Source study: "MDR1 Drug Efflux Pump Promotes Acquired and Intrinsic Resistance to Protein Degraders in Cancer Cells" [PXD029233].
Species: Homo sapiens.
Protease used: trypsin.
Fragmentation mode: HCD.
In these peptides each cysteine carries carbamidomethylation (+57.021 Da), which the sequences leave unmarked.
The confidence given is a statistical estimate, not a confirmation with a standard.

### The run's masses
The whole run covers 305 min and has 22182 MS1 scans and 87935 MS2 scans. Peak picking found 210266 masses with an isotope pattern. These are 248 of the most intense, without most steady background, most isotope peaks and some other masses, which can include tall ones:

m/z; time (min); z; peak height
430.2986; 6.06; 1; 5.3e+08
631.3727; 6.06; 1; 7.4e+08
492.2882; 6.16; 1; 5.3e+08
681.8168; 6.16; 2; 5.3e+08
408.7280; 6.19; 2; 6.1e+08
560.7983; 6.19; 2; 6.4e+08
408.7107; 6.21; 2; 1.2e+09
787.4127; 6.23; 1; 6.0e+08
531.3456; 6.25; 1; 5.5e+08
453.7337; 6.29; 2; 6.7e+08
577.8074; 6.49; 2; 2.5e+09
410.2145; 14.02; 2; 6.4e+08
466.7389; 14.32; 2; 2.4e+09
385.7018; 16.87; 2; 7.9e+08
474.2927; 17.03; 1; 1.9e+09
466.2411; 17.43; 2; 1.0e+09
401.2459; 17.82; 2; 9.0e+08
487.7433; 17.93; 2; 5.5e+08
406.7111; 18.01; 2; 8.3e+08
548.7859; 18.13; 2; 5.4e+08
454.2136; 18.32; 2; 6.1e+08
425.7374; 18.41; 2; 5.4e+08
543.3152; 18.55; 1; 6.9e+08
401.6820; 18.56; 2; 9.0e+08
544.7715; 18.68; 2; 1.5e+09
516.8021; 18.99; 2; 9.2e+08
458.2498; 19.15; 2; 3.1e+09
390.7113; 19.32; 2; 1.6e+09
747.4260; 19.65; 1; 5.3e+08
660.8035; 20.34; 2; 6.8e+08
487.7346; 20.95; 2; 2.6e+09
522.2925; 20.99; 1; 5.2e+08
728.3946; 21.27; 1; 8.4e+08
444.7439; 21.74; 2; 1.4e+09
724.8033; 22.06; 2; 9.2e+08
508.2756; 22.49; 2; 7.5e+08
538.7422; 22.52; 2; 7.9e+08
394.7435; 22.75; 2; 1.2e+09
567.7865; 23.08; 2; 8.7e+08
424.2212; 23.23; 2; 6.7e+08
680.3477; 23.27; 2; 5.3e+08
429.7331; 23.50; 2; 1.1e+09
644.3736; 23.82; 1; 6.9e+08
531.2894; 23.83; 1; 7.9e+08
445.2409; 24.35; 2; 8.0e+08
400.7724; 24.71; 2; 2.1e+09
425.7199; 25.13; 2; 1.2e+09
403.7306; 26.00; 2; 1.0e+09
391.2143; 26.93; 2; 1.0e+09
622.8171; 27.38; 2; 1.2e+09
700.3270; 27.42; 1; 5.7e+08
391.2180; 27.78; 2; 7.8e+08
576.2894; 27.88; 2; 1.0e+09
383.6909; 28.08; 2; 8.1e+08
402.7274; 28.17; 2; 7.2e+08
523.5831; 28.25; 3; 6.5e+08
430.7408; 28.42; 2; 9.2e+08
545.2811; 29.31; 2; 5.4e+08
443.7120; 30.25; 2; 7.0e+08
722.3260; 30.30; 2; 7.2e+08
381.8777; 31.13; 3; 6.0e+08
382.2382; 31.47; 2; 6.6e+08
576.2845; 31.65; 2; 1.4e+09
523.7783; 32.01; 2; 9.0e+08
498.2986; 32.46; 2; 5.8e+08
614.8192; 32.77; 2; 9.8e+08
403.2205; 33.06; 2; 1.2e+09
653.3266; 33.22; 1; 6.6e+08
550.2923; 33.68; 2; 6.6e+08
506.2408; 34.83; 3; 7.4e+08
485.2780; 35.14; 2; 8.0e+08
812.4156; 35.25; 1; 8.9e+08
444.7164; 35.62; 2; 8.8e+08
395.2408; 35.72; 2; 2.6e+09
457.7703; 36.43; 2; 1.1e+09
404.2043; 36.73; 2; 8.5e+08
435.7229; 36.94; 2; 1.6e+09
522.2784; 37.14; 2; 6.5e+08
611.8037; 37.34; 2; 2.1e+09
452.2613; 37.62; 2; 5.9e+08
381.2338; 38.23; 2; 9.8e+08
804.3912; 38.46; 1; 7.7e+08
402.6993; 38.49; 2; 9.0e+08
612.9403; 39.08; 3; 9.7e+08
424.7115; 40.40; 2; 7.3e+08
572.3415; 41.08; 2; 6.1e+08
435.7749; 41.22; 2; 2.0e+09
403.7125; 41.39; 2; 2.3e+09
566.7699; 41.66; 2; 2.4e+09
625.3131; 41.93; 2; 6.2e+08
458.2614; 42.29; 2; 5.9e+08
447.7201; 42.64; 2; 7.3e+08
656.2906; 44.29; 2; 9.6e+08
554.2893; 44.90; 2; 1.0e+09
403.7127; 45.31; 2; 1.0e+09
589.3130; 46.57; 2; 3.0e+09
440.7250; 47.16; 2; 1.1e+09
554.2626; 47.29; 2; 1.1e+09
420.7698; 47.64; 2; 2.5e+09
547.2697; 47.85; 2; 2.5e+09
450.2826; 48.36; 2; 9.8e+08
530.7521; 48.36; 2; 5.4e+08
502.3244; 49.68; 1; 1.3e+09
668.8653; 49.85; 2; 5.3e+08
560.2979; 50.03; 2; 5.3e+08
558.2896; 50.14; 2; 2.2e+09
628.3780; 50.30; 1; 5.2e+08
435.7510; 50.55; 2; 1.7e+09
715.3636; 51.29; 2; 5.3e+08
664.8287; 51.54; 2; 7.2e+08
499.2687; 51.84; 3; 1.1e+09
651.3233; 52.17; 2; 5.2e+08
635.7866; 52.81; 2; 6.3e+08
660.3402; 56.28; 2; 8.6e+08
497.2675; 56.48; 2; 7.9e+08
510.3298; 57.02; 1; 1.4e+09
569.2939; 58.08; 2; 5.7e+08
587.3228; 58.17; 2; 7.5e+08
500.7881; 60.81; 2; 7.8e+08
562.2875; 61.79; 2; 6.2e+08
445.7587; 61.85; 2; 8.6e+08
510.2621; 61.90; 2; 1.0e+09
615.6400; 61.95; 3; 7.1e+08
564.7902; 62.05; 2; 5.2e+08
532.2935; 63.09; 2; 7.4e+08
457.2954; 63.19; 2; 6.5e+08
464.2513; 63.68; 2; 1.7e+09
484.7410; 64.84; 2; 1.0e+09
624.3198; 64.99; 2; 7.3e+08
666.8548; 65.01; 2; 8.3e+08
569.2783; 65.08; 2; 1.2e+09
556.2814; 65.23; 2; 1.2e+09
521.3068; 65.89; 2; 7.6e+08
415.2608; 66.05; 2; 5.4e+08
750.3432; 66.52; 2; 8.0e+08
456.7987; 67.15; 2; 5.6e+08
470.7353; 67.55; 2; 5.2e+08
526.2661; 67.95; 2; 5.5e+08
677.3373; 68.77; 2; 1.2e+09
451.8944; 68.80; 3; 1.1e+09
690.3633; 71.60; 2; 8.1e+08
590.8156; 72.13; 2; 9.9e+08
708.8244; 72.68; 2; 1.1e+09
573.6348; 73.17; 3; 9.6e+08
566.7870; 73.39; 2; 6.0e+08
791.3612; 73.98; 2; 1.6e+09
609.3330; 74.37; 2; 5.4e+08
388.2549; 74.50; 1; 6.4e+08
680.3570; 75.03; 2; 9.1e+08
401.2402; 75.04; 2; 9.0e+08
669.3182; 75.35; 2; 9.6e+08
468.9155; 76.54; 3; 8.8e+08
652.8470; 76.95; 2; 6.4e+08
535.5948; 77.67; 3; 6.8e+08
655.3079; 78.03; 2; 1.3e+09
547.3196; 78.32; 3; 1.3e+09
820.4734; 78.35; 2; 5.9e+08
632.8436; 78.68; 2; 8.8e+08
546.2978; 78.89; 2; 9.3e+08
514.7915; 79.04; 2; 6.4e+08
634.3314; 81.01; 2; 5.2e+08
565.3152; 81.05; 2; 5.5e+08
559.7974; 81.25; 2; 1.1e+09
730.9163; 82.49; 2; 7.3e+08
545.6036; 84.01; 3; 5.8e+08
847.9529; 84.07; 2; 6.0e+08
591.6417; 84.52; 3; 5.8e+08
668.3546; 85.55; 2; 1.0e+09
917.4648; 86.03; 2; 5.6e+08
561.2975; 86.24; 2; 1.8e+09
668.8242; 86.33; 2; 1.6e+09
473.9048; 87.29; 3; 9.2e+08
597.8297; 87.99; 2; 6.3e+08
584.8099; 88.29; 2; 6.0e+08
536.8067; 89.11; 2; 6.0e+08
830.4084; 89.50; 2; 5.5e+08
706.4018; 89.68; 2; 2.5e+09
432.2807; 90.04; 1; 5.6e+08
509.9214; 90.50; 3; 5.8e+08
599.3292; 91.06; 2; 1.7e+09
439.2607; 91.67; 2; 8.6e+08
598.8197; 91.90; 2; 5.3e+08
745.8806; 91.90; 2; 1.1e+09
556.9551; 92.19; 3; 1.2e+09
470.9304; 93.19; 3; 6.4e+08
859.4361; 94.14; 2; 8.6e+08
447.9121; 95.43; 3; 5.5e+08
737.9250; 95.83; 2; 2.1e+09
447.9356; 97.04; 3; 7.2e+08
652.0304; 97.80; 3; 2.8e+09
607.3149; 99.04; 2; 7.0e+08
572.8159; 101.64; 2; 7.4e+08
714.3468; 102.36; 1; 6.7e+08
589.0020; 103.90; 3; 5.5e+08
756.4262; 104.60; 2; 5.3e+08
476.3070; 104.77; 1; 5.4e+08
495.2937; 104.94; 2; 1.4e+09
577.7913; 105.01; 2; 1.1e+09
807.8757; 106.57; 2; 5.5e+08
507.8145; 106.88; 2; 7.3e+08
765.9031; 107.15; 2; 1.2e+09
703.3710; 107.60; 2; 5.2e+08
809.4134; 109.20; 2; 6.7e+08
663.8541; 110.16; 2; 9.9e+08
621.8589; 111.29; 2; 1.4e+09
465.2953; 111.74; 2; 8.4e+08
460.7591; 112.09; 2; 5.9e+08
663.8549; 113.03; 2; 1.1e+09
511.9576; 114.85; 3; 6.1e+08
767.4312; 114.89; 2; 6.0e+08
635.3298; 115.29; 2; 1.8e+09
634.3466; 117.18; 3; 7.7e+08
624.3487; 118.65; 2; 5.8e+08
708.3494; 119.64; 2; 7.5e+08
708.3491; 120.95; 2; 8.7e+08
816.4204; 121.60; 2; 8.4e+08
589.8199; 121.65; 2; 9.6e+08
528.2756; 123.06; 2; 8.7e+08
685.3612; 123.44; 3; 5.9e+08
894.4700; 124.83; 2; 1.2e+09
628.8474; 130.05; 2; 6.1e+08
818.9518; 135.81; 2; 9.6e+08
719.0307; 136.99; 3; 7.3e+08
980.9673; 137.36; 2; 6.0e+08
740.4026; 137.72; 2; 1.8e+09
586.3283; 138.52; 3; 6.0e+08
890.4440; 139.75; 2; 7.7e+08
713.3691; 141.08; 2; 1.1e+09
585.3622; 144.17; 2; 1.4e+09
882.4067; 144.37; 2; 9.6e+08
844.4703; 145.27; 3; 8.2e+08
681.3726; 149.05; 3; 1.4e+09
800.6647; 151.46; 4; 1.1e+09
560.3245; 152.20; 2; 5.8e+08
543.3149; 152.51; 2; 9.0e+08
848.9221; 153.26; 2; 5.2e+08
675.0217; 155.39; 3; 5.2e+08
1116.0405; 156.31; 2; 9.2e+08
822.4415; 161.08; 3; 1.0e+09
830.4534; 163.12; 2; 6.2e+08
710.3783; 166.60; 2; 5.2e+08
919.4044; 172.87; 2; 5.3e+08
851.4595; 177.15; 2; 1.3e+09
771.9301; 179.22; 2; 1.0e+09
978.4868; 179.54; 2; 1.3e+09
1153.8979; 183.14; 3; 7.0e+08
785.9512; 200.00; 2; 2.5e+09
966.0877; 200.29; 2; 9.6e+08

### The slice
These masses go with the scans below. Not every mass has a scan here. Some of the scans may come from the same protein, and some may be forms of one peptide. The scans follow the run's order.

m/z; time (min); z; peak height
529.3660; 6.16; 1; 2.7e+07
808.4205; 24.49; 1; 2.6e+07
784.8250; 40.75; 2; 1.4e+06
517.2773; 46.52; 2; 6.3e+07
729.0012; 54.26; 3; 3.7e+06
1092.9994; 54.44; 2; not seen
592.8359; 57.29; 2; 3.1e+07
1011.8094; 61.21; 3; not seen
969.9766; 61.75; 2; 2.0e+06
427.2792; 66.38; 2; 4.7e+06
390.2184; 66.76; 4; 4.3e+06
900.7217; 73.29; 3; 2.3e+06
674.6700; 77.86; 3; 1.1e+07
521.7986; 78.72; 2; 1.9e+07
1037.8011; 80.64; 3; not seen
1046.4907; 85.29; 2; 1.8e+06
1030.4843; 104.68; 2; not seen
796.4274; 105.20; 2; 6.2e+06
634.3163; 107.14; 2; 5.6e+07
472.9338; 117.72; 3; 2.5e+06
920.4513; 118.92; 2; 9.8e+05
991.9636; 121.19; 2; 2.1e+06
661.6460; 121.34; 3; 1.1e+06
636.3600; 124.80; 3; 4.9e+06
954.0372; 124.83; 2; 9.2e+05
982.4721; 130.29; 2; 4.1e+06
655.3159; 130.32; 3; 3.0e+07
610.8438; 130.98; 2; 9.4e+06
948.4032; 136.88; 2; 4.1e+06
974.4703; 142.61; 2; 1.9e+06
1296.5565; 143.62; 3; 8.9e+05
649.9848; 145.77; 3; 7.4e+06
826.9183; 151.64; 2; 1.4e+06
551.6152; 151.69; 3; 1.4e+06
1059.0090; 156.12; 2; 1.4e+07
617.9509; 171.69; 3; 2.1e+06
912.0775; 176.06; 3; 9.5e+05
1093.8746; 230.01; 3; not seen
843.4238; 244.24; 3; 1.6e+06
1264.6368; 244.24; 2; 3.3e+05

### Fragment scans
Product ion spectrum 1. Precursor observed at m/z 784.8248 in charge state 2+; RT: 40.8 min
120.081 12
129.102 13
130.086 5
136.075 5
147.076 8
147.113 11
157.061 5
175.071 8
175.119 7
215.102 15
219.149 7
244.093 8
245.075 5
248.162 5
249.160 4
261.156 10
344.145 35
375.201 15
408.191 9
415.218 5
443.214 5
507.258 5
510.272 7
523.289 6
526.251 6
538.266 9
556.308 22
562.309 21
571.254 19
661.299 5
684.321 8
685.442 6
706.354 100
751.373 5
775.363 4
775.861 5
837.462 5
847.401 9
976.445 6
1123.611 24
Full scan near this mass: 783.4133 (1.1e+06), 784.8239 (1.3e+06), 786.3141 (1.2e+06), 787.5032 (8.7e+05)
Peptide call: SSSSDEEYIYM(+15.99)NK
Chance of being right: 99%
Fragment assignments: y1-H2O = 129.102, y1-NH3 = 130.086, Y immonium = 136.075, a2 = 147.076, y1 = 147.113, b2-H2O = 157.061, b2 = 175.071, b3-H2O = 244.093, y2 = 261.156, y3 = 408.191, y4-CH4SO = 507.258, y4 = 571.254, y6 = 847.401, y7 = 976.445
Apparently also in the isolation window: VDEVPDGAVKPPTNK, charge 2, m/z 783.41; its peaks: b2 = 215.102, b3 = 344.145, b4 = 443.214, y5 = 556.308, y11 = 1123.611

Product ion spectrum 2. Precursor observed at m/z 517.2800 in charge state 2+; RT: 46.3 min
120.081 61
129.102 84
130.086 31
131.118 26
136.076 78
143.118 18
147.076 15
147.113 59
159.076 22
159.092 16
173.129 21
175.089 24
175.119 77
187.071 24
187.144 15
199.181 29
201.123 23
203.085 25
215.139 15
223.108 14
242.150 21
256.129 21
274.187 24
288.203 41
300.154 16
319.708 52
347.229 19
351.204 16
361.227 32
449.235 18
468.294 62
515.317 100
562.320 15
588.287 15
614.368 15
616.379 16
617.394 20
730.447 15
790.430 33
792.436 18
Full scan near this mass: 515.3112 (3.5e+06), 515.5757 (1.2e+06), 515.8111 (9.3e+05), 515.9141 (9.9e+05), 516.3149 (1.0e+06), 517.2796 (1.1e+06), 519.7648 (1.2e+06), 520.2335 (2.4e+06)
Peptide call: LSNLM(+15.99)NLGR
Chance of being right: 50%
Runners-up: other (prob. 50%)
Fragment assignments: a2 = 173.129, y1 = 175.119, b2 = 201.123

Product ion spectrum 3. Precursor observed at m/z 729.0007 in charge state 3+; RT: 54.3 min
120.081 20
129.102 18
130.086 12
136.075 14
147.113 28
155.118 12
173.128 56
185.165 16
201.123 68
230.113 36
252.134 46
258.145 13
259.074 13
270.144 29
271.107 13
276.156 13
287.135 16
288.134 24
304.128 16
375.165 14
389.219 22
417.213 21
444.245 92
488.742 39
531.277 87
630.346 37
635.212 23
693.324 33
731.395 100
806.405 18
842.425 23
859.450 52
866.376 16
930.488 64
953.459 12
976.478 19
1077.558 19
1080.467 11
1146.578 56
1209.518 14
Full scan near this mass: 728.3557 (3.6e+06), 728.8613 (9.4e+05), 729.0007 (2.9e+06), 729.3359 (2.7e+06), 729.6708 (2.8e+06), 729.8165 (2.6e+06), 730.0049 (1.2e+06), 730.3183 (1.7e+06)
Peptide call: YGQHPPDAVDEPQM(+15.99)LTNEK
Chance of being right: 90%
Fragment assignments: y1-H2O = 129.102, y1-NH3 = 130.086, Y immonium = 136.075, y1 = 147.113, y2-H2O = 258.145, y2 = 276.156, y8++ = 488.742, b8 = 866.376, y8 = 976.478, b10 = 1080.467, b11 = 1209.518

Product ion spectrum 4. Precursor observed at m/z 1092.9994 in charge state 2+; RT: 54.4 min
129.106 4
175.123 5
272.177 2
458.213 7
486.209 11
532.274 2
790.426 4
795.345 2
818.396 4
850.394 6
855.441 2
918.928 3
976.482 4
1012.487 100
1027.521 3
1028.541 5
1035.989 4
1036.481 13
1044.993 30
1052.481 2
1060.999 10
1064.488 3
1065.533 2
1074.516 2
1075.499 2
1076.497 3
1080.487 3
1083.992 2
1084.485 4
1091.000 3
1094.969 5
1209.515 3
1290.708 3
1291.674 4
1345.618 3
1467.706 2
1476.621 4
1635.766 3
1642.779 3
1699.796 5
Same neutral mass as scan 3, in a different charge state and at about the same time. Shared peaks include scan 3's b10, b11 and y8.
Peptide call: YGQHPPDAVDEPQM(+15.99)LTNEK
Chance of being right: 90%
Fragment assignments: a4 = 458.213, b4 = 486.209, b7 = 795.345, y15-CH4SO++ = 818.396, y15++ = 850.394, y16++ = 918.928, y8 = 976.482, a10 = 1052.481, precursor-CH4SO++ = 1060.999, b10 = 1080.487, precursor-H2O++ = 1083.992, precursor-NH3++ = 1084.485, b11 = 1209.515, y15 = 1699.796

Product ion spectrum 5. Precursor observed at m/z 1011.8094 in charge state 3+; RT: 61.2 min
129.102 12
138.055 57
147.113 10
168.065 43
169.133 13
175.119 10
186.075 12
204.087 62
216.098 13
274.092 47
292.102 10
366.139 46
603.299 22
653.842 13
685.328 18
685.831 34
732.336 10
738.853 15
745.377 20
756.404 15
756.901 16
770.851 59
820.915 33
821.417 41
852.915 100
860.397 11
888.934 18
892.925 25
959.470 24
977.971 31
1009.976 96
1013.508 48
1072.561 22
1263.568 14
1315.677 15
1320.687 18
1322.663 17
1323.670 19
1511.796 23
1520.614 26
Peptide call: SQSSERGNDQESSQPVGSVIVQEPTEEK picked at isotope +2
Chance of being right: 85%
Runners-up: other (prob. 15%)
Fragment assignments: y1-H2O = 129.102, y1 = 147.113, b2 = 216.098, y5 = 603.299, b7 = 732.336, y14++ = 756.404, y14++ M+1 = 756.901, y7 = 860.397, y8 = 959.470, y9 = 1072.561, b24++ = 1263.568, y12 = 1315.677, y14 = 1511.796, b14 = 1520.614

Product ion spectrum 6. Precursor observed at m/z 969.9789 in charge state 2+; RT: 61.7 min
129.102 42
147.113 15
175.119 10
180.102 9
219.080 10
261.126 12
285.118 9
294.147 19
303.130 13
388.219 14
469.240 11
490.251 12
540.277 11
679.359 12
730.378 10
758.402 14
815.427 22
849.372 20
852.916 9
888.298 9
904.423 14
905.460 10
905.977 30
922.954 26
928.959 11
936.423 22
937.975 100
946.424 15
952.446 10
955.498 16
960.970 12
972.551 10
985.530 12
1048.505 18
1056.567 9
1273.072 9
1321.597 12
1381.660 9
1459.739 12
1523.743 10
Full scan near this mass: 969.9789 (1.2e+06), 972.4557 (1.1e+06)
Peptide call: SGTGIAAMSVM(+15.99)RPEQIM(+15.99)K
Chance of being right: 40%
Runners-up: SGTGIAAM(+15.99)SVMRPEQIM(+15.99)K (prob. 40%); SGTGIAAM(+15.99)SVM(+15.99)RPEQIMK (prob. 10%)
Fragment assignments (best match): y1-H2O = 129.102, y1 = 147.113, b4-H2O = 285.118, y2 = 294.147, b4 = 303.130, b6-H2O = 469.240, b7-H2O = 540.277, precursor-CH4SO++ = 937.975, precursor-H2O++ = 960.970, y11 = 1381.660, y13-CH4SO = 1459.739, y13 = 1523.743
Apparently also in the isolation window: LM(+15.99)ATQM(+15.99)TAAGLGPGVEQTK, charge 2, m/z 968.48; its peaks: b2 = 261.126, y7 = 758.402, y8 = 815.427, y10 = 985.530, y11 = 1056.567

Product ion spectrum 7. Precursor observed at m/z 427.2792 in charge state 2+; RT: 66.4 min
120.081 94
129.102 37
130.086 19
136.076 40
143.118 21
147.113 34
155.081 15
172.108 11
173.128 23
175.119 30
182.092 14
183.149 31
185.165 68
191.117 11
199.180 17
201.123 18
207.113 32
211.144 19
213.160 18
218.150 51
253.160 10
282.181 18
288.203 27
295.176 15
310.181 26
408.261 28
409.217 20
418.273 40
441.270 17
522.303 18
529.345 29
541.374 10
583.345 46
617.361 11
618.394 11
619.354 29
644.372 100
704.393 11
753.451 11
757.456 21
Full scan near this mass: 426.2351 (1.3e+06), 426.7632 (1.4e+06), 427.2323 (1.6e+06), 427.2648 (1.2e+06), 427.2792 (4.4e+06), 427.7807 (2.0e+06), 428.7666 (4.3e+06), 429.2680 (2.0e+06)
Peptide call: QALIPIAK
Chance of being right: 90%
Fragment assignments: y1-H2O = 129.102, y1-NH3 = 130.086, y1 = 147.113, a2 = 172.108, b2-H2O = 182.092, y2-NH3 = 201.123, y2 = 218.150, PIA internal = 282.181, b3-H2O = 295.176, b4-H2O = 408.261, precursor-H2O++ = 418.273, y5 = 541.374, b6-H2O = 618.394

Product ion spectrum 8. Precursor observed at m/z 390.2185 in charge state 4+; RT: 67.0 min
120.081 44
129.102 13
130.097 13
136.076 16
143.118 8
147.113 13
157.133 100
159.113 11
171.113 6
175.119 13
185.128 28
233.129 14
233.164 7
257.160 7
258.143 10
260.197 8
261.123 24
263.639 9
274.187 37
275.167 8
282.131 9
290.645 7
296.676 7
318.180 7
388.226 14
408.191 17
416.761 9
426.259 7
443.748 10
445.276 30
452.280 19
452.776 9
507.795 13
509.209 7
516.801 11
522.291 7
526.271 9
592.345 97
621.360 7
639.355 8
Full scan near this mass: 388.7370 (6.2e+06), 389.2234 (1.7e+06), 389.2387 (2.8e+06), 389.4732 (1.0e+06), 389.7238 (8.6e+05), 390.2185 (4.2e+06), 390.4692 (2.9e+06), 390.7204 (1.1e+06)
Peptide call: AGHDQVVVLLHDVR
Chance of being right: 90%
Fragment assignments: y1 = 175.119, y2-NH3 = 257.160, y4++ = 263.639, y2 = 274.187, y7++ = 426.259, b10-H2O++ = 507.795, b5 = 509.209, y4 = 526.271, y5 = 639.355

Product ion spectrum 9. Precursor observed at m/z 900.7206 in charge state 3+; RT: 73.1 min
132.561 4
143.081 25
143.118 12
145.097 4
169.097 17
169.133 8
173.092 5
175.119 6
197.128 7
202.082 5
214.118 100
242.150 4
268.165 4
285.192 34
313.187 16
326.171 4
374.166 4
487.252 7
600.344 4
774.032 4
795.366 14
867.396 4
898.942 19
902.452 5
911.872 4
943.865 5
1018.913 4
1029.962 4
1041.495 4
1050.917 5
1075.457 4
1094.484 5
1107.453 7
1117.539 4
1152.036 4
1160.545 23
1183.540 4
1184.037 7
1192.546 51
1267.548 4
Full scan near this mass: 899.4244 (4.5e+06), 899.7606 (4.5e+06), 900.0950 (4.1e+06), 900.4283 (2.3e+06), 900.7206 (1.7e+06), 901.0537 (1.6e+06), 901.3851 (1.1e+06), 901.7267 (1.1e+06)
Peptide call: TASNIIDVSAADSQGM(+15.99)EQHEYM(+15.99)DR
Chance of being right: 90%
Fragment assignments: a2 = 145.097, b2 = 173.092, y1 = 175.119, b4 = 374.166, b5 = 487.252, y16-CH4SO++ = 911.872, y16++ = 943.865, y18-CH4SO++ = 1018.913, y18++ = 1050.917, y19-CH4SO++ = 1075.457, y19++ = 1107.453

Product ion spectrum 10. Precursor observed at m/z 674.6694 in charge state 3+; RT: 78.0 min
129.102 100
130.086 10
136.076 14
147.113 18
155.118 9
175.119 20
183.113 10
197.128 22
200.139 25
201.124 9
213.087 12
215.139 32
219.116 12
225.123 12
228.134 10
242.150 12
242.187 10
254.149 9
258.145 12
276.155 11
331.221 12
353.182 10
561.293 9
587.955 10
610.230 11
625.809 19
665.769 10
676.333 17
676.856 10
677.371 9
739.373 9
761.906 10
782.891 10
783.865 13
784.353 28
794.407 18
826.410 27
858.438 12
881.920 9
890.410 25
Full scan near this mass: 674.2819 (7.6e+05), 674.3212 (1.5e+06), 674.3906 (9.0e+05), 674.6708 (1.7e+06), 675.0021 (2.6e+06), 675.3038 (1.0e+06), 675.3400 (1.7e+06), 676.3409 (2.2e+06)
Peptide call: EIQSSNLETAM(+15.99)SVIGDRR
Chance of being right: 90%
Fragment assignments: y1 = 175.119, a2 = 215.139, b2-H2O = 225.123, y2 = 331.221, b3-H2O = 353.182, y10++ = 561.293, y11++ = 625.809, y13++ = 739.373, y14++ = 782.891, y15-CH4SO++ = 794.407, y15++ = 826.410, y16-NH3++ = 881.920

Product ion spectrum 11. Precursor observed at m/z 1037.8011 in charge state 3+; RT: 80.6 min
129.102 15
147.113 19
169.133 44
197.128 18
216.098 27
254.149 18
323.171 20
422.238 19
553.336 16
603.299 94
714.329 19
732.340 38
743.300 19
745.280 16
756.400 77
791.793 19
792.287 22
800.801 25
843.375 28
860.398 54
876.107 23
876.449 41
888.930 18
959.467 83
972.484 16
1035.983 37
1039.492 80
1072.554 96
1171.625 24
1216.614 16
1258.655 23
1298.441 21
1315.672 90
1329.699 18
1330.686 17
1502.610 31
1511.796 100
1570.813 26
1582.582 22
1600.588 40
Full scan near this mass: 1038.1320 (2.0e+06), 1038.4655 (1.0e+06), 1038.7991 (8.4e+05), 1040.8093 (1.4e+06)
Peptide call: SQSSERGNDQES(+79.97)SQPVGSVIVQEPTEEK
Chance of being right: 50%
Runners-up: SQS(+79.97)SERGNDQESSQPVGSVIVQEPTEEK (prob. 15%); SQSS(+79.97)ERGNDQESSQPVGSVIVQEPTEEK (prob. 10%); other (prob. 25%)
Fragment assignments (best match): y1-H2O = 129.102, y1 = 147.113, PV-CO internal = 169.133, PV internal = 197.128, b2 = 216.098, PVG internal = 254.149, PVGSVI internal = 553.336, y5 = 603.299, y14++ = 756.400, b14-H2O++ = 791.793, b14-NH3++ = 792.287, b14++ = 800.801, y7-NH3 = 843.375, y7 = 860.398, y8 = 959.467, y9 = 1072.554, y10 = 1171.625, y11 = 1258.655, y12 = 1315.672, b14-H3PO4 = 1502.610, y14 = 1511.796, b14-H2O = 1582.582, b14 = 1600.588

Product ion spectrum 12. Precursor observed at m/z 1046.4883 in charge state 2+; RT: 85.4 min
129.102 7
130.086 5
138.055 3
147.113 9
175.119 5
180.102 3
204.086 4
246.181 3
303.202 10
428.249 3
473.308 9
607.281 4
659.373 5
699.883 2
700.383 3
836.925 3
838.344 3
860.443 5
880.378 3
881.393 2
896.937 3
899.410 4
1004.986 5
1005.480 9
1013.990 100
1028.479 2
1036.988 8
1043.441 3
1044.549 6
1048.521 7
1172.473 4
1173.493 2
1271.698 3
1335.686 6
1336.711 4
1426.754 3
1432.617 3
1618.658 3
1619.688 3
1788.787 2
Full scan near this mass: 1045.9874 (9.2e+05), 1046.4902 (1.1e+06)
Peptide call: RTGYESGEYEM(+15.99)LGEGLGVK picked at isotope +1
Chance of being right: 99%
Fragment assignments: y1-H2O = 129.102, y1-NH3 = 130.086, y1 = 147.113, y2 = 246.181, y3 = 303.202, y5 = 473.308, b5 = 607.281, y7 = 659.373, b15++ = 838.344, b8 = 880.378, precursor-CH4SO++ = 1013.990, precursor-H2O++ = 1036.988, b9 = 1043.441, y10 = 1048.521, b10 = 1172.473, b12 = 1432.617, b14 = 1618.658, b16 = 1788.787

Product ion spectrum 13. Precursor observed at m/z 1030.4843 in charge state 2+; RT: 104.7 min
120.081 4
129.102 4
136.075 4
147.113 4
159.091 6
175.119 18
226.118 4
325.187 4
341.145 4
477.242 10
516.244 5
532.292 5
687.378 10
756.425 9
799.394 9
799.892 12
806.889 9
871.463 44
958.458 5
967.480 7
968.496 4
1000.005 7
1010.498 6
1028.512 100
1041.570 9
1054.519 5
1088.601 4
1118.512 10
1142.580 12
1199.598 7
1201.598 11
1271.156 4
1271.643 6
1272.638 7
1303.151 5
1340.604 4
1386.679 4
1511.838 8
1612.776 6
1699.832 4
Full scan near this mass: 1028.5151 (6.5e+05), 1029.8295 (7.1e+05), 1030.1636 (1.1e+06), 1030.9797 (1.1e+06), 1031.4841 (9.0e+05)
Peptide call: WSSSPENACGLPSPISTNR
Chance of being right: 99%
Fragment assignments: W immonium = 159.091, y1 = 175.119, PEN internal = 341.145, y4 = 477.242, y6 = 687.378, y15++ = 806.889, y8 = 871.463, y10 = 1041.570, y11 = 1201.598, y12 = 1272.638, y13 = 1386.679, y15 = 1612.776

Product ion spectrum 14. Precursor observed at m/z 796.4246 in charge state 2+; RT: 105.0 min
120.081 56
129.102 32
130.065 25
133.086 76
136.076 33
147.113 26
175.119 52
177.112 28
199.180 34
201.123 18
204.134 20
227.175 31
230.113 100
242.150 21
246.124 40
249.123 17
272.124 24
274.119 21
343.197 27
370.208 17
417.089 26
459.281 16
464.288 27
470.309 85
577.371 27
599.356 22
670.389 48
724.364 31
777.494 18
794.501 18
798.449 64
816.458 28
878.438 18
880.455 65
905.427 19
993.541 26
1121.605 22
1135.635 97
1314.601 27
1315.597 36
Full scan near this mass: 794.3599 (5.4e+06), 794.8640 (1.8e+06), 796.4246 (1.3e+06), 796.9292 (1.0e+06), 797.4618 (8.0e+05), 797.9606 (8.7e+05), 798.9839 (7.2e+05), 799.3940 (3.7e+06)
Peptide call: TQLQQLGVTLSM(+15.99)TR
Chance of being right: 99%
Fragment assignments: y1 = 175.119, b2 = 230.113, b3 = 343.197, QLQ internal = 370.208, y6 = 724.364, y8-CH4SO = 816.458, y8 = 880.455, y9 = 993.541, y10 = 1121.605

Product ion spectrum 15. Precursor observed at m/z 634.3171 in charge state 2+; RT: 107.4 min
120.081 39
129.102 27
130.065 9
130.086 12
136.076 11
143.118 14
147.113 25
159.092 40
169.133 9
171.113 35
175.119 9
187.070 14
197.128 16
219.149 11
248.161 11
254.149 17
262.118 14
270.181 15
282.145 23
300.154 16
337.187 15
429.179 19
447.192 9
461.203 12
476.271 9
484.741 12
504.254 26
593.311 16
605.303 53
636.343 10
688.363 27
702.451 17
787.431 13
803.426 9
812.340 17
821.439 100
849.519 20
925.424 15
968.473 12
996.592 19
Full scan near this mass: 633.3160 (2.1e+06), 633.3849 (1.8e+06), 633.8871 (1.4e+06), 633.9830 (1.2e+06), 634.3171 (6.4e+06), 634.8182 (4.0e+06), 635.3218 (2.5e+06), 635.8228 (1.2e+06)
Peptide call: EGIM(+15.99)PTFDLTK
Chance of being right: 99%
Fragment assignments: F immonium = 120.081, y1-H2O = 129.102, y1-NH3 = 130.086, y1 = 147.113, b2 = 187.070, y2 = 248.161, b3-H2O = 282.145, b3 = 300.154, b4-H2O = 429.179, b4 = 447.192, PTFD internal = 461.203, y4 = 476.271, y8++ = 484.741, y7-H2O = 803.426, y7 = 821.439, y8 = 968.473

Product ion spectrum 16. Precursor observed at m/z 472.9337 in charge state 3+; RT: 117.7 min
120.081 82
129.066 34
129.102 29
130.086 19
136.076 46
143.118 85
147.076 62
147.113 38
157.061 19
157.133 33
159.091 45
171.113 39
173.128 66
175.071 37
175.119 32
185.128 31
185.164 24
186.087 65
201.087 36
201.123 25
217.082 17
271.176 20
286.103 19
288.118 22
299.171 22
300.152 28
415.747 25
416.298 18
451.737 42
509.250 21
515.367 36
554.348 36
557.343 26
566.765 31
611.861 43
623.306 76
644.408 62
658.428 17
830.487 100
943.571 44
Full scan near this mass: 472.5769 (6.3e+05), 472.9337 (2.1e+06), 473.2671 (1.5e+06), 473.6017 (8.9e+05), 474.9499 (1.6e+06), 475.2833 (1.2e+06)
Peptide call: SSEAVIWEVLRK
Chance of being right: 99%
Fragment assignments: y1-H2O = 129.102, y1-NH3 = 130.086, a2 = 147.076, y1 = 147.113, b2-H2O = 157.061, W immonium = 159.091, b2 = 175.071, b3-H2O = 286.103, SEA internal = 288.118, EAV internal = 300.152, y6++ = 415.747, y3 = 416.298, y4 = 515.367, y9++ = 557.343, y5 = 644.408, y6 = 830.487, y7 = 943.571

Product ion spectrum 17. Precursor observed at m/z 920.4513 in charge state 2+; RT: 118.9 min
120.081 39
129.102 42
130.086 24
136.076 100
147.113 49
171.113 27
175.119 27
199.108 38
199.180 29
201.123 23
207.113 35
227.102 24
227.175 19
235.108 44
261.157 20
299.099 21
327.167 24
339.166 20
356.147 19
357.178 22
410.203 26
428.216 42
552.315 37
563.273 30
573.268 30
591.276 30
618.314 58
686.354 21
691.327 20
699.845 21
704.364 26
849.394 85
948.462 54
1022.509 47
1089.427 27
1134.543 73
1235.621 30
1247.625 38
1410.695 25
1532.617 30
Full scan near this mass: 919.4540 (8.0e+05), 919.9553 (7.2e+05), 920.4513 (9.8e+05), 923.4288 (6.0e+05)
Peptide call: unidentified

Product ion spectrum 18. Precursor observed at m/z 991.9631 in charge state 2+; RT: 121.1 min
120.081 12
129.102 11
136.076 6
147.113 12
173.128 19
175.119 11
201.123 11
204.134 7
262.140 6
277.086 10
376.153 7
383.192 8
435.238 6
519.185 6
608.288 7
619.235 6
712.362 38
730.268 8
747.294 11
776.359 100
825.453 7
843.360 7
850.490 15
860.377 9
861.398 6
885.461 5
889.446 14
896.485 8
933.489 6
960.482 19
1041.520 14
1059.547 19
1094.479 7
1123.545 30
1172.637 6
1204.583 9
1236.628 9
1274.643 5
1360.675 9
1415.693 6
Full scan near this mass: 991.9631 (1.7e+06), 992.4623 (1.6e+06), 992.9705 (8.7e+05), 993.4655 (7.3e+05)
Peptide call: VEM(+15.99)ENQIYAIPEDIM(+15.99)R
Chance of being right: 99%
Fragment assignments: Y immonium = 136.076, y1 = 175.119, a2 = 201.123, EM(+15.99) internal = 277.086, b3 = 376.153, y3 = 435.238, M(+15.99)ENQ internal = 519.185, b5 = 619.235, y6-CH4SO = 712.362, b6-NH3 = 730.268, b6 = 747.294, y6 = 776.359, b7-NH3 = 843.360, b7 = 860.377, y7 = 889.446, y8-CH4SO = 896.485, y8 = 960.482, y9-CH4SO = 1059.547, b9 = 1094.479, y9 = 1123.545, y10-CH4SO = 1172.637, y10 = 1236.628

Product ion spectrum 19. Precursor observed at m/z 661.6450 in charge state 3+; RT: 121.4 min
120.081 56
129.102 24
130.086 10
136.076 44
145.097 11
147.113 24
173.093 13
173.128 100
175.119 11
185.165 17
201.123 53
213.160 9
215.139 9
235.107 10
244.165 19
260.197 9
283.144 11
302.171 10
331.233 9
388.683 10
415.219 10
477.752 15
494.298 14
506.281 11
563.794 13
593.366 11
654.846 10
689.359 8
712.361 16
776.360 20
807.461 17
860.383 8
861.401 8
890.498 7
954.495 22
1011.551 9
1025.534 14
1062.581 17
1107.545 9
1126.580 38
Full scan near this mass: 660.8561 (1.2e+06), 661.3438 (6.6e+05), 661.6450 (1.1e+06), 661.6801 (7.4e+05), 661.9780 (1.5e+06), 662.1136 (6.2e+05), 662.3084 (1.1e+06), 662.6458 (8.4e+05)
Same neutral mass as scan 18, at another charge and at about the same time. Recurring here: that scan's b7, y1 and y6.
Peptide call: VEM(+15.99)ENQIYAIPEDIM(+15.99)R
Chance of being right: 60%
Runners-up: other (prob. 40%)
Fragment assignments: Y immonium = 136.076, y1 = 175.119, a2 = 201.123, y6++ = 388.683, y6-CH4SO = 712.361, y6 = 776.360, b7 = 860.383

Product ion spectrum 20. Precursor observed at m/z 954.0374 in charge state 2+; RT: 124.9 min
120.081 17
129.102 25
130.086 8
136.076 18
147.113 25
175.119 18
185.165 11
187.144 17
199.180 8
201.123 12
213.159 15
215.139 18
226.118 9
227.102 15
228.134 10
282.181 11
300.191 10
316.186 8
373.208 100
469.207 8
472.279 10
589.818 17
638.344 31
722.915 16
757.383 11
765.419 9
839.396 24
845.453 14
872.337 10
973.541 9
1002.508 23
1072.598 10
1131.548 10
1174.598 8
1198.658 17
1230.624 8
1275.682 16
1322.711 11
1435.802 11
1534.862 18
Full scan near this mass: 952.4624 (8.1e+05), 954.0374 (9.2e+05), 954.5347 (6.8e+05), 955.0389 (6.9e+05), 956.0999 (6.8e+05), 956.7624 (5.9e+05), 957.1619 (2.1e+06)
Peptide call: VLSYPAHEQIALLVPEK
Chance of being right: 90%
Fragment assignments: y1-H2O = 129.102, y1-NH3 = 130.086, Y immonium = 136.076, y1 = 147.113, a2 = 185.165, LS internal = 201.123, b2 = 213.159, PE internal = 227.102, b3-H2O = 282.181, b3 = 300.191, y3 = 373.208, y4 = 472.279, y13++ = 722.915, b12 = 1322.711, b13 = 1435.802, b14 = 1534.862

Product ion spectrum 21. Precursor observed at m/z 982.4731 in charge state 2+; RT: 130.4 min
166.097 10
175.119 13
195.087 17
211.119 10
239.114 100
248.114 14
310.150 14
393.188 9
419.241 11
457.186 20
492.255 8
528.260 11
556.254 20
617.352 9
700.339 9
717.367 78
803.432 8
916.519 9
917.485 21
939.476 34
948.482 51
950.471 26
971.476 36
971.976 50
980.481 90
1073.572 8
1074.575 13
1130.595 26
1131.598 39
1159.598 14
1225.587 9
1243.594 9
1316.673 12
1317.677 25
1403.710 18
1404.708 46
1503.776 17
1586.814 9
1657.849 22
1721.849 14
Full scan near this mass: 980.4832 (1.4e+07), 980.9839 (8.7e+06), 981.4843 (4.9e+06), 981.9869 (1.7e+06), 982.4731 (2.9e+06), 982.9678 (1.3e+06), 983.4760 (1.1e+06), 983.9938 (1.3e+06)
Peptide call: M(+15.99)TDQEAIQDLWQWRK
Chance of being right: 90%
Fragment assignments: y4 = 617.352, y5 = 803.432, y6 = 916.519, precursor-CH4SO++ = 950.471, y8 = 1159.598

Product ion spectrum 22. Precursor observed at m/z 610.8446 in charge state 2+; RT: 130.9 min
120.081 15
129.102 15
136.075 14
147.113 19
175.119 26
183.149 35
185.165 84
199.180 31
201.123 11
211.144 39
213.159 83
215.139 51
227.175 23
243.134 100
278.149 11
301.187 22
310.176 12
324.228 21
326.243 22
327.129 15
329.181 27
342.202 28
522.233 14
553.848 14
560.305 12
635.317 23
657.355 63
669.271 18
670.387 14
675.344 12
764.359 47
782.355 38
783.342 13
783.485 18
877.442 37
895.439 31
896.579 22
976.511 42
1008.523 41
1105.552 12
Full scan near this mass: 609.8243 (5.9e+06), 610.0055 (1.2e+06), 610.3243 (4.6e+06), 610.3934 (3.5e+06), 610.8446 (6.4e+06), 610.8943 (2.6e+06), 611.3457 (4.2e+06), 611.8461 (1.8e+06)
Peptide call: VLLLIDDEYK
Chance of being right: 99%
Fragment assignments: y1-H2O = 129.102, Y immonium = 136.075, y1 = 147.113, a2 = 185.165, b2 = 213.159, y2 = 310.176, b3 = 326.243, LID internal = 342.202, y5 = 669.271, y6 = 782.355, y7 = 895.439, y8 = 1008.523

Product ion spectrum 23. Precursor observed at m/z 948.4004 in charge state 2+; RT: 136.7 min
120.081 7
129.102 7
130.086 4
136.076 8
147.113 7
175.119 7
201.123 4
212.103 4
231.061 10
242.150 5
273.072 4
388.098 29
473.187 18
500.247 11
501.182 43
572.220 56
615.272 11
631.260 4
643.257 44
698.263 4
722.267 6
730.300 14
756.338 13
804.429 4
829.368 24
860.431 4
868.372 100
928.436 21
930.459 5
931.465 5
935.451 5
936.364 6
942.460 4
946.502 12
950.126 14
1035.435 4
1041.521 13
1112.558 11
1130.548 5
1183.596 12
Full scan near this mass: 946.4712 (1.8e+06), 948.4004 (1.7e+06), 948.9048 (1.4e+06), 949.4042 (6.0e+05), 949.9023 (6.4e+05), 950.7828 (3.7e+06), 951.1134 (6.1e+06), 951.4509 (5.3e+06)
Peptide call: unknown

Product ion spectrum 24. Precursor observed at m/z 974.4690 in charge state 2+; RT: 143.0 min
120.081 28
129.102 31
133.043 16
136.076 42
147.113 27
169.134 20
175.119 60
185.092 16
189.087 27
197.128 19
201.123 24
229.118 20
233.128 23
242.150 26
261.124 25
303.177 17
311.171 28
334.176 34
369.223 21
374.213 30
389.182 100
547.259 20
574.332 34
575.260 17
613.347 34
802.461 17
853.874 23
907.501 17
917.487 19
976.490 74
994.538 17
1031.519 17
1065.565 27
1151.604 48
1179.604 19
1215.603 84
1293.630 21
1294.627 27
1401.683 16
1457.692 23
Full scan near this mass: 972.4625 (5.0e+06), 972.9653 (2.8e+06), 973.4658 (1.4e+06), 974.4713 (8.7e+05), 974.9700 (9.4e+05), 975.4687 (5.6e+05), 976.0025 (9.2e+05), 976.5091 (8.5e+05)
Peptide call: SAPYQWPSPEAGIELM(+15.99)R
Chance of being right: 90%
Fragment assignments: Y immonium = 136.076, y1 = 175.119, AGI internal = 242.150, PYQ internal = 389.182, PYQW internal = 575.260, y9 = 1031.519, y11-CH4SO = 1151.604, y11 = 1215.603, y12 = 1401.683

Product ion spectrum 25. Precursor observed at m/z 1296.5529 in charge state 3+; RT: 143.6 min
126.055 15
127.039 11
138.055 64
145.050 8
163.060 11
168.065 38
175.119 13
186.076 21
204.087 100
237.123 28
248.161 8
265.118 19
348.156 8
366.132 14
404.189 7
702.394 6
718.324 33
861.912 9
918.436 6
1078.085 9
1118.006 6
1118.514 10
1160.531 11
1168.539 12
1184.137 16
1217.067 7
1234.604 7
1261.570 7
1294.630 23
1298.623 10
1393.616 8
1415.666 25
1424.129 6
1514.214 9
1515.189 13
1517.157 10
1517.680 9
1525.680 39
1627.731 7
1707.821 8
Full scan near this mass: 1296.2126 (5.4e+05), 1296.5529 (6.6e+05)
Peptide call: unassigned

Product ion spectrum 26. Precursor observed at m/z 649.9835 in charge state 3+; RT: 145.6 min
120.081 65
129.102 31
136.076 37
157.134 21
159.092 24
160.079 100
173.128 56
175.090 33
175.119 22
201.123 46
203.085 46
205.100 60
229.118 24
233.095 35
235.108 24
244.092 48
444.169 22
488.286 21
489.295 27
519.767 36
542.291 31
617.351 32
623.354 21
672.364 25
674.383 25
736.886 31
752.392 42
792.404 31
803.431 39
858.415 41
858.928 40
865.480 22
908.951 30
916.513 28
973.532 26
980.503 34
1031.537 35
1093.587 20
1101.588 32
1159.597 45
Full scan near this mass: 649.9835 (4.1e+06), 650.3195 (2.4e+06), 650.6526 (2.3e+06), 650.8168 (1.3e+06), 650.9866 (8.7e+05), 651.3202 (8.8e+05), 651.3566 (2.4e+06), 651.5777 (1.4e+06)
Against scan 21, this peptide measures about 16.00 Da lighter. Recurring here: scan 21's y4, y5, y6 and y8.
Peptide call: MTDQEAIQDLWQWRK
Chance of being right: 99%
Fragment assignments: y1-H2O = 129.102, W immonium = 159.092, a2 = 205.100, b2 = 233.095, DQEA internal = 444.169, y3 = 489.295, y4 = 617.351, y10++ = 672.364, y11++ = 736.886, y12-NH3++ = 792.404, y5 = 803.431, y14++ = 908.951, y6 = 916.513, y7 = 1031.537, y8 = 1159.597

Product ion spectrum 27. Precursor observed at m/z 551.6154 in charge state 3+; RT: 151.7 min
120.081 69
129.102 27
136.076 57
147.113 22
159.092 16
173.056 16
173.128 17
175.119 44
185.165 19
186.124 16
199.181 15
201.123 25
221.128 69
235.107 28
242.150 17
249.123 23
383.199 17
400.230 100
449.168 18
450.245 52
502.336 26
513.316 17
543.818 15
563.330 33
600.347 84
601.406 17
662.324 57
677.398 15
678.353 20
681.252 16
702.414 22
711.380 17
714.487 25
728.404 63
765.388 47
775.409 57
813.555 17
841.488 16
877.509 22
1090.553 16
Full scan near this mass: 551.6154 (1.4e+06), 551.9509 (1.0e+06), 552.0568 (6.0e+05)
Peptide call: M(+15.99)SDVYSILQSIPQR
Chance of being right: 99%
Fragment assignments: Y immonium = 136.076, y1 = 175.119, y3-NH3 = 383.199, y3 = 400.230, b4 = 449.168, y4 = 513.316, y5 = 600.347, b6-H2O = 681.252, y6-NH3 = 711.380, y6 = 728.404, y7 = 841.488

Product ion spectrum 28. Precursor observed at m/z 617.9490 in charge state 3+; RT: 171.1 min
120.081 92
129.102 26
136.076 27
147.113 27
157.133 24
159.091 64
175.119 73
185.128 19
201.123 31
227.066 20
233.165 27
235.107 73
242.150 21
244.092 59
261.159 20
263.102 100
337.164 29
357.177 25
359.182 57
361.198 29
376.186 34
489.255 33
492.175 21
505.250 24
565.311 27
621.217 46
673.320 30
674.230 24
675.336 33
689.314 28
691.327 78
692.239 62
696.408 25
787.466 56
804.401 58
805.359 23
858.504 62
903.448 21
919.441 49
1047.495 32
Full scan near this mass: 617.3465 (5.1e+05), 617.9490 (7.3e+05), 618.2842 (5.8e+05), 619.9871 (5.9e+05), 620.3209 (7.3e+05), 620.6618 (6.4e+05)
Peptide call: M(+15.99)TDQEAIQDLW(+15.99)QWR
Chance of being right: 70%
Runners-up: other (prob. 30%)
Fragment assignments: W immonium = 159.091, y1 = 175.119, IQD internal = 357.177, y2 = 361.198, y3 = 489.255, b4 = 492.175, b5 = 621.217, y4-H2O = 673.320, y4 = 691.327, y6 = 919.441, y7 = 1047.495

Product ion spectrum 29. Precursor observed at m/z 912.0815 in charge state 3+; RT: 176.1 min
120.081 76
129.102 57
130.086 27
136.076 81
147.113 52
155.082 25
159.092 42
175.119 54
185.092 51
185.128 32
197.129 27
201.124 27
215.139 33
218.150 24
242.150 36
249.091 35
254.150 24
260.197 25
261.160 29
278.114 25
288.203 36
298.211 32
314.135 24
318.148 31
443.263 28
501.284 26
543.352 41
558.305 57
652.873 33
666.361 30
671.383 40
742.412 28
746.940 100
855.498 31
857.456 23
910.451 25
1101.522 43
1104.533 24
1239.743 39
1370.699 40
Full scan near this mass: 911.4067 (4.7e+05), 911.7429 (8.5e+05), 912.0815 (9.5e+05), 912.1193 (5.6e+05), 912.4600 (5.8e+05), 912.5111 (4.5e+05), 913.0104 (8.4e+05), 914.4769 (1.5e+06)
Peptide call: M(+15.99)GIGLGSENAAGPCNWDEADIGPWAK picked at isotope +2
Chance of being right: 80%
Runners-up: other (prob. 20%)
Fragment assignments: y1-H2O = 129.102, y1-NH3 = 130.086, y1 = 147.113, W immonium = 159.092, y2-NH3 = 201.124, y2 = 218.150, b3-CH4SO = 254.150, b3 = 318.148, y4 = 501.284, y5 = 558.305, y6 = 671.383, y8 = 857.456, y10 = 1101.522

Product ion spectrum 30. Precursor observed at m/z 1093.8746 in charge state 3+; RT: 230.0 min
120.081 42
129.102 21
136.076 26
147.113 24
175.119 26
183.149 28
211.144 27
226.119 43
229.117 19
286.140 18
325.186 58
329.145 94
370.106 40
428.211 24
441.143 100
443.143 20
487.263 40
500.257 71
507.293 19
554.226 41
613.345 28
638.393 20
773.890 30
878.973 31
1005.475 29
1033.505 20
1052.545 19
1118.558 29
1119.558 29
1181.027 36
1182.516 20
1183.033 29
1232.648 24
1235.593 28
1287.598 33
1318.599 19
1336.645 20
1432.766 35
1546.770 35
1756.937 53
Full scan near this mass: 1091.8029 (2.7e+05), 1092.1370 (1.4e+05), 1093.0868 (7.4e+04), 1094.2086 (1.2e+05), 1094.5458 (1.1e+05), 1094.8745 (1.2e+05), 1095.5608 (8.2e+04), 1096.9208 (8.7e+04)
Peptide call: unassigned

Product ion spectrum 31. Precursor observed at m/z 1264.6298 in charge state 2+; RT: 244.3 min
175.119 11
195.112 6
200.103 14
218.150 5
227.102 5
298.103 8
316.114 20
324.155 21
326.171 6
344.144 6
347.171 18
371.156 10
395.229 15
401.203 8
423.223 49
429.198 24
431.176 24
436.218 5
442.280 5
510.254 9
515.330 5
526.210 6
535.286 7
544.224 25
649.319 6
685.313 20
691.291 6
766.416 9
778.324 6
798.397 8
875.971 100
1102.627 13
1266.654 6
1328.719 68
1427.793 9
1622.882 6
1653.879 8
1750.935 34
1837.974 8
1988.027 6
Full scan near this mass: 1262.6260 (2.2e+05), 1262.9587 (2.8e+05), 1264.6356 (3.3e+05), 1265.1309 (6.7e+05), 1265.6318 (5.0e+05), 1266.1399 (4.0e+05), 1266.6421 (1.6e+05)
Peptide call: (+42.01)-ASDLDFSPPEVPEPTFLENLLR
Chance of being right: 99%
Fragment assignments: y1 = 175.119, PP internal = 195.112, PE internal = 227.102, b3-H2O = 298.103, b3 = 316.114, PPE internal = 324.155, PEV internal = 326.171, DLD internal = 344.144, a4 = 401.203, PPEV internal = 423.223, b4 = 429.198, SDLD internal = 431.176, y4 = 515.330, b5-H2O = 526.210, b5 = 544.224, PPEVPE internal = 649.319, b6 = 691.291, b7 = 778.324, y15++ = 875.971, y9 = 1102.627, y11 = 1328.719, y12 = 1427.793, y14 = 1653.879, y15 = 1750.935, y16 = 1837.974

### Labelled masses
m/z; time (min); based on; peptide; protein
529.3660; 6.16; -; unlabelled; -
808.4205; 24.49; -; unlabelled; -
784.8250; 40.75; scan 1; SSSSDEEYIYM(+15.99)NK; AFAP1L2
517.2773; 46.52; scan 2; LSNLM(+15.99)NLGR (only a guess); AFAP1L2, if the peptide is right
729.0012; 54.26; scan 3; YGQHPPDAVDEPQM(+15.99)LTNEK; DNMT1
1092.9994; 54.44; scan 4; YGQHPPDAVDEPQM(+15.99)LTNEK; DNMT1
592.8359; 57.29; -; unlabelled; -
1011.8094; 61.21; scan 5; SQSSERGNDQESSQPVGSVIVQEPTEEK picked at isotope +2; PAGE2 (or a close relative)
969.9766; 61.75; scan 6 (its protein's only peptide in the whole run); SGTGIAAMSVM(+15.99)RPEQIM(+15.99)K (site uncertain); ATP6V0C (rests on one peptide)
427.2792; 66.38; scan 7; QALIPIAK; MAP7D3
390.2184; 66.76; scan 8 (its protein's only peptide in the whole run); AGHDQVVVLLHDVR; CYBC1 (rests on one peptide)
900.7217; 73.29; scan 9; TASNIIDVSAADSQGM(+15.99)EQHEYM(+15.99)DR; LAMTOR1
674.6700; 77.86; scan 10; EIQSSNLETAM(+15.99)SVIGDRR; HYPK
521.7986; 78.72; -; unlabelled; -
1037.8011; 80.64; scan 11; SQSSERGNDQES(+79.97)SQPVGSVIVQEPTEEK (only a guess); PAGE2 (or a close relative), if the peptide is right
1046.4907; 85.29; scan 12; RTGYESGEYEM(+15.99)LGEGLGVK picked at isotope +1; DCTN2
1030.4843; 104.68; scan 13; WSSSPENACGLPSPISTNR; MAP7D3
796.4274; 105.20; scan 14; TQLQQLGVTLSM(+15.99)TR; NUP54
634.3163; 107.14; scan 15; EGIM(+15.99)PTFDLTK; PAGE2 (or a close relative)
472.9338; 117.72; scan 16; SSEAVIWEVLRK; MAGED2
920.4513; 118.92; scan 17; unlabelled; -
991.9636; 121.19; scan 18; VEM(+15.99)ENQIYAIPEDIM(+15.99)R; HK2
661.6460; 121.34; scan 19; VEM(+15.99)ENQIYAIPEDIM(+15.99)R (uncertain); HK2, if the peptide is right
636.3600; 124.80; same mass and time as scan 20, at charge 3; VLSYPAHEQIALLVPEK; ERAP2
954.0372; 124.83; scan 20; VLSYPAHEQIALLVPEK; ERAP2
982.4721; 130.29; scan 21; M(+15.99)TDQEAIQDLWQWRK; NPM1
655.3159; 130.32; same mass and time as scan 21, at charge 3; M(+15.99)TDQEAIQDLWQWRK; NPM1
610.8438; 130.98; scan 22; VLLLIDDEYK; EMC1
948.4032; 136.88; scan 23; unlabelled; -
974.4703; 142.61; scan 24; SAPYQWPSPEAGIELM(+15.99)R; AFAP1L2
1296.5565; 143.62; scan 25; unlabelled; -
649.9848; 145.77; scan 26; MTDQEAIQDLWQWRK; NPM1
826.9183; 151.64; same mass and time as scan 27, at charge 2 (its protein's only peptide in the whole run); M(+15.99)SDVYSILQSIPQR; EXT2 (rests on one peptide)
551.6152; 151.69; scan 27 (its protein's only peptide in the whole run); M(+15.99)SDVYSILQSIPQR; EXT2 (rests on one peptide)
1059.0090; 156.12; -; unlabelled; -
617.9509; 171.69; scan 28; M(+15.99)TDQEAIQDLW(+15.99)QWR (uncertain); NPM1, if the peptide is right
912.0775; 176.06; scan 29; M(+15.99)GIGLGSENAAGPCNWDEADIGPWAK picked at isotope +2 (uncertain); MAGED2, if the peptide is right
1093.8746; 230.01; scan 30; unlabelled; -
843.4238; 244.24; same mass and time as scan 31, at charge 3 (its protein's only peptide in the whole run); (+42.01)-ASDLDFSPPEVPEPTFLENLLR; MANBAL (rests on one peptide)
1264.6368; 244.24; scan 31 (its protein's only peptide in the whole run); (+42.01)-ASDLDFSPPEVPEPTFLENLLR; MANBAL (rests on one peptide)

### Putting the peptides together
- Scans 1 and 24: 2 peptides of Actin filament-associated protein 1-like 2 (AFAP1L2, Q8N4X5). These scans cover residues 47-59 and 158-174 of its 818 residues. Scan 2 may belong here too.
- Scans 5 and 15: 2 peptides of P antigen family member 2 (PAGE2, Q7Z2X7). These scans cover residues 9-36 and 92-102 of its 111 residues. Each could also come from a close relative. Scan 11 may belong here too.
- Scans 7 and 13: 2 peptides of MAP7 domain-containing protein 3 (MAP7D3, Q8IWC1). These scans cover residues 478-485 and 497-515 of its 876 residues.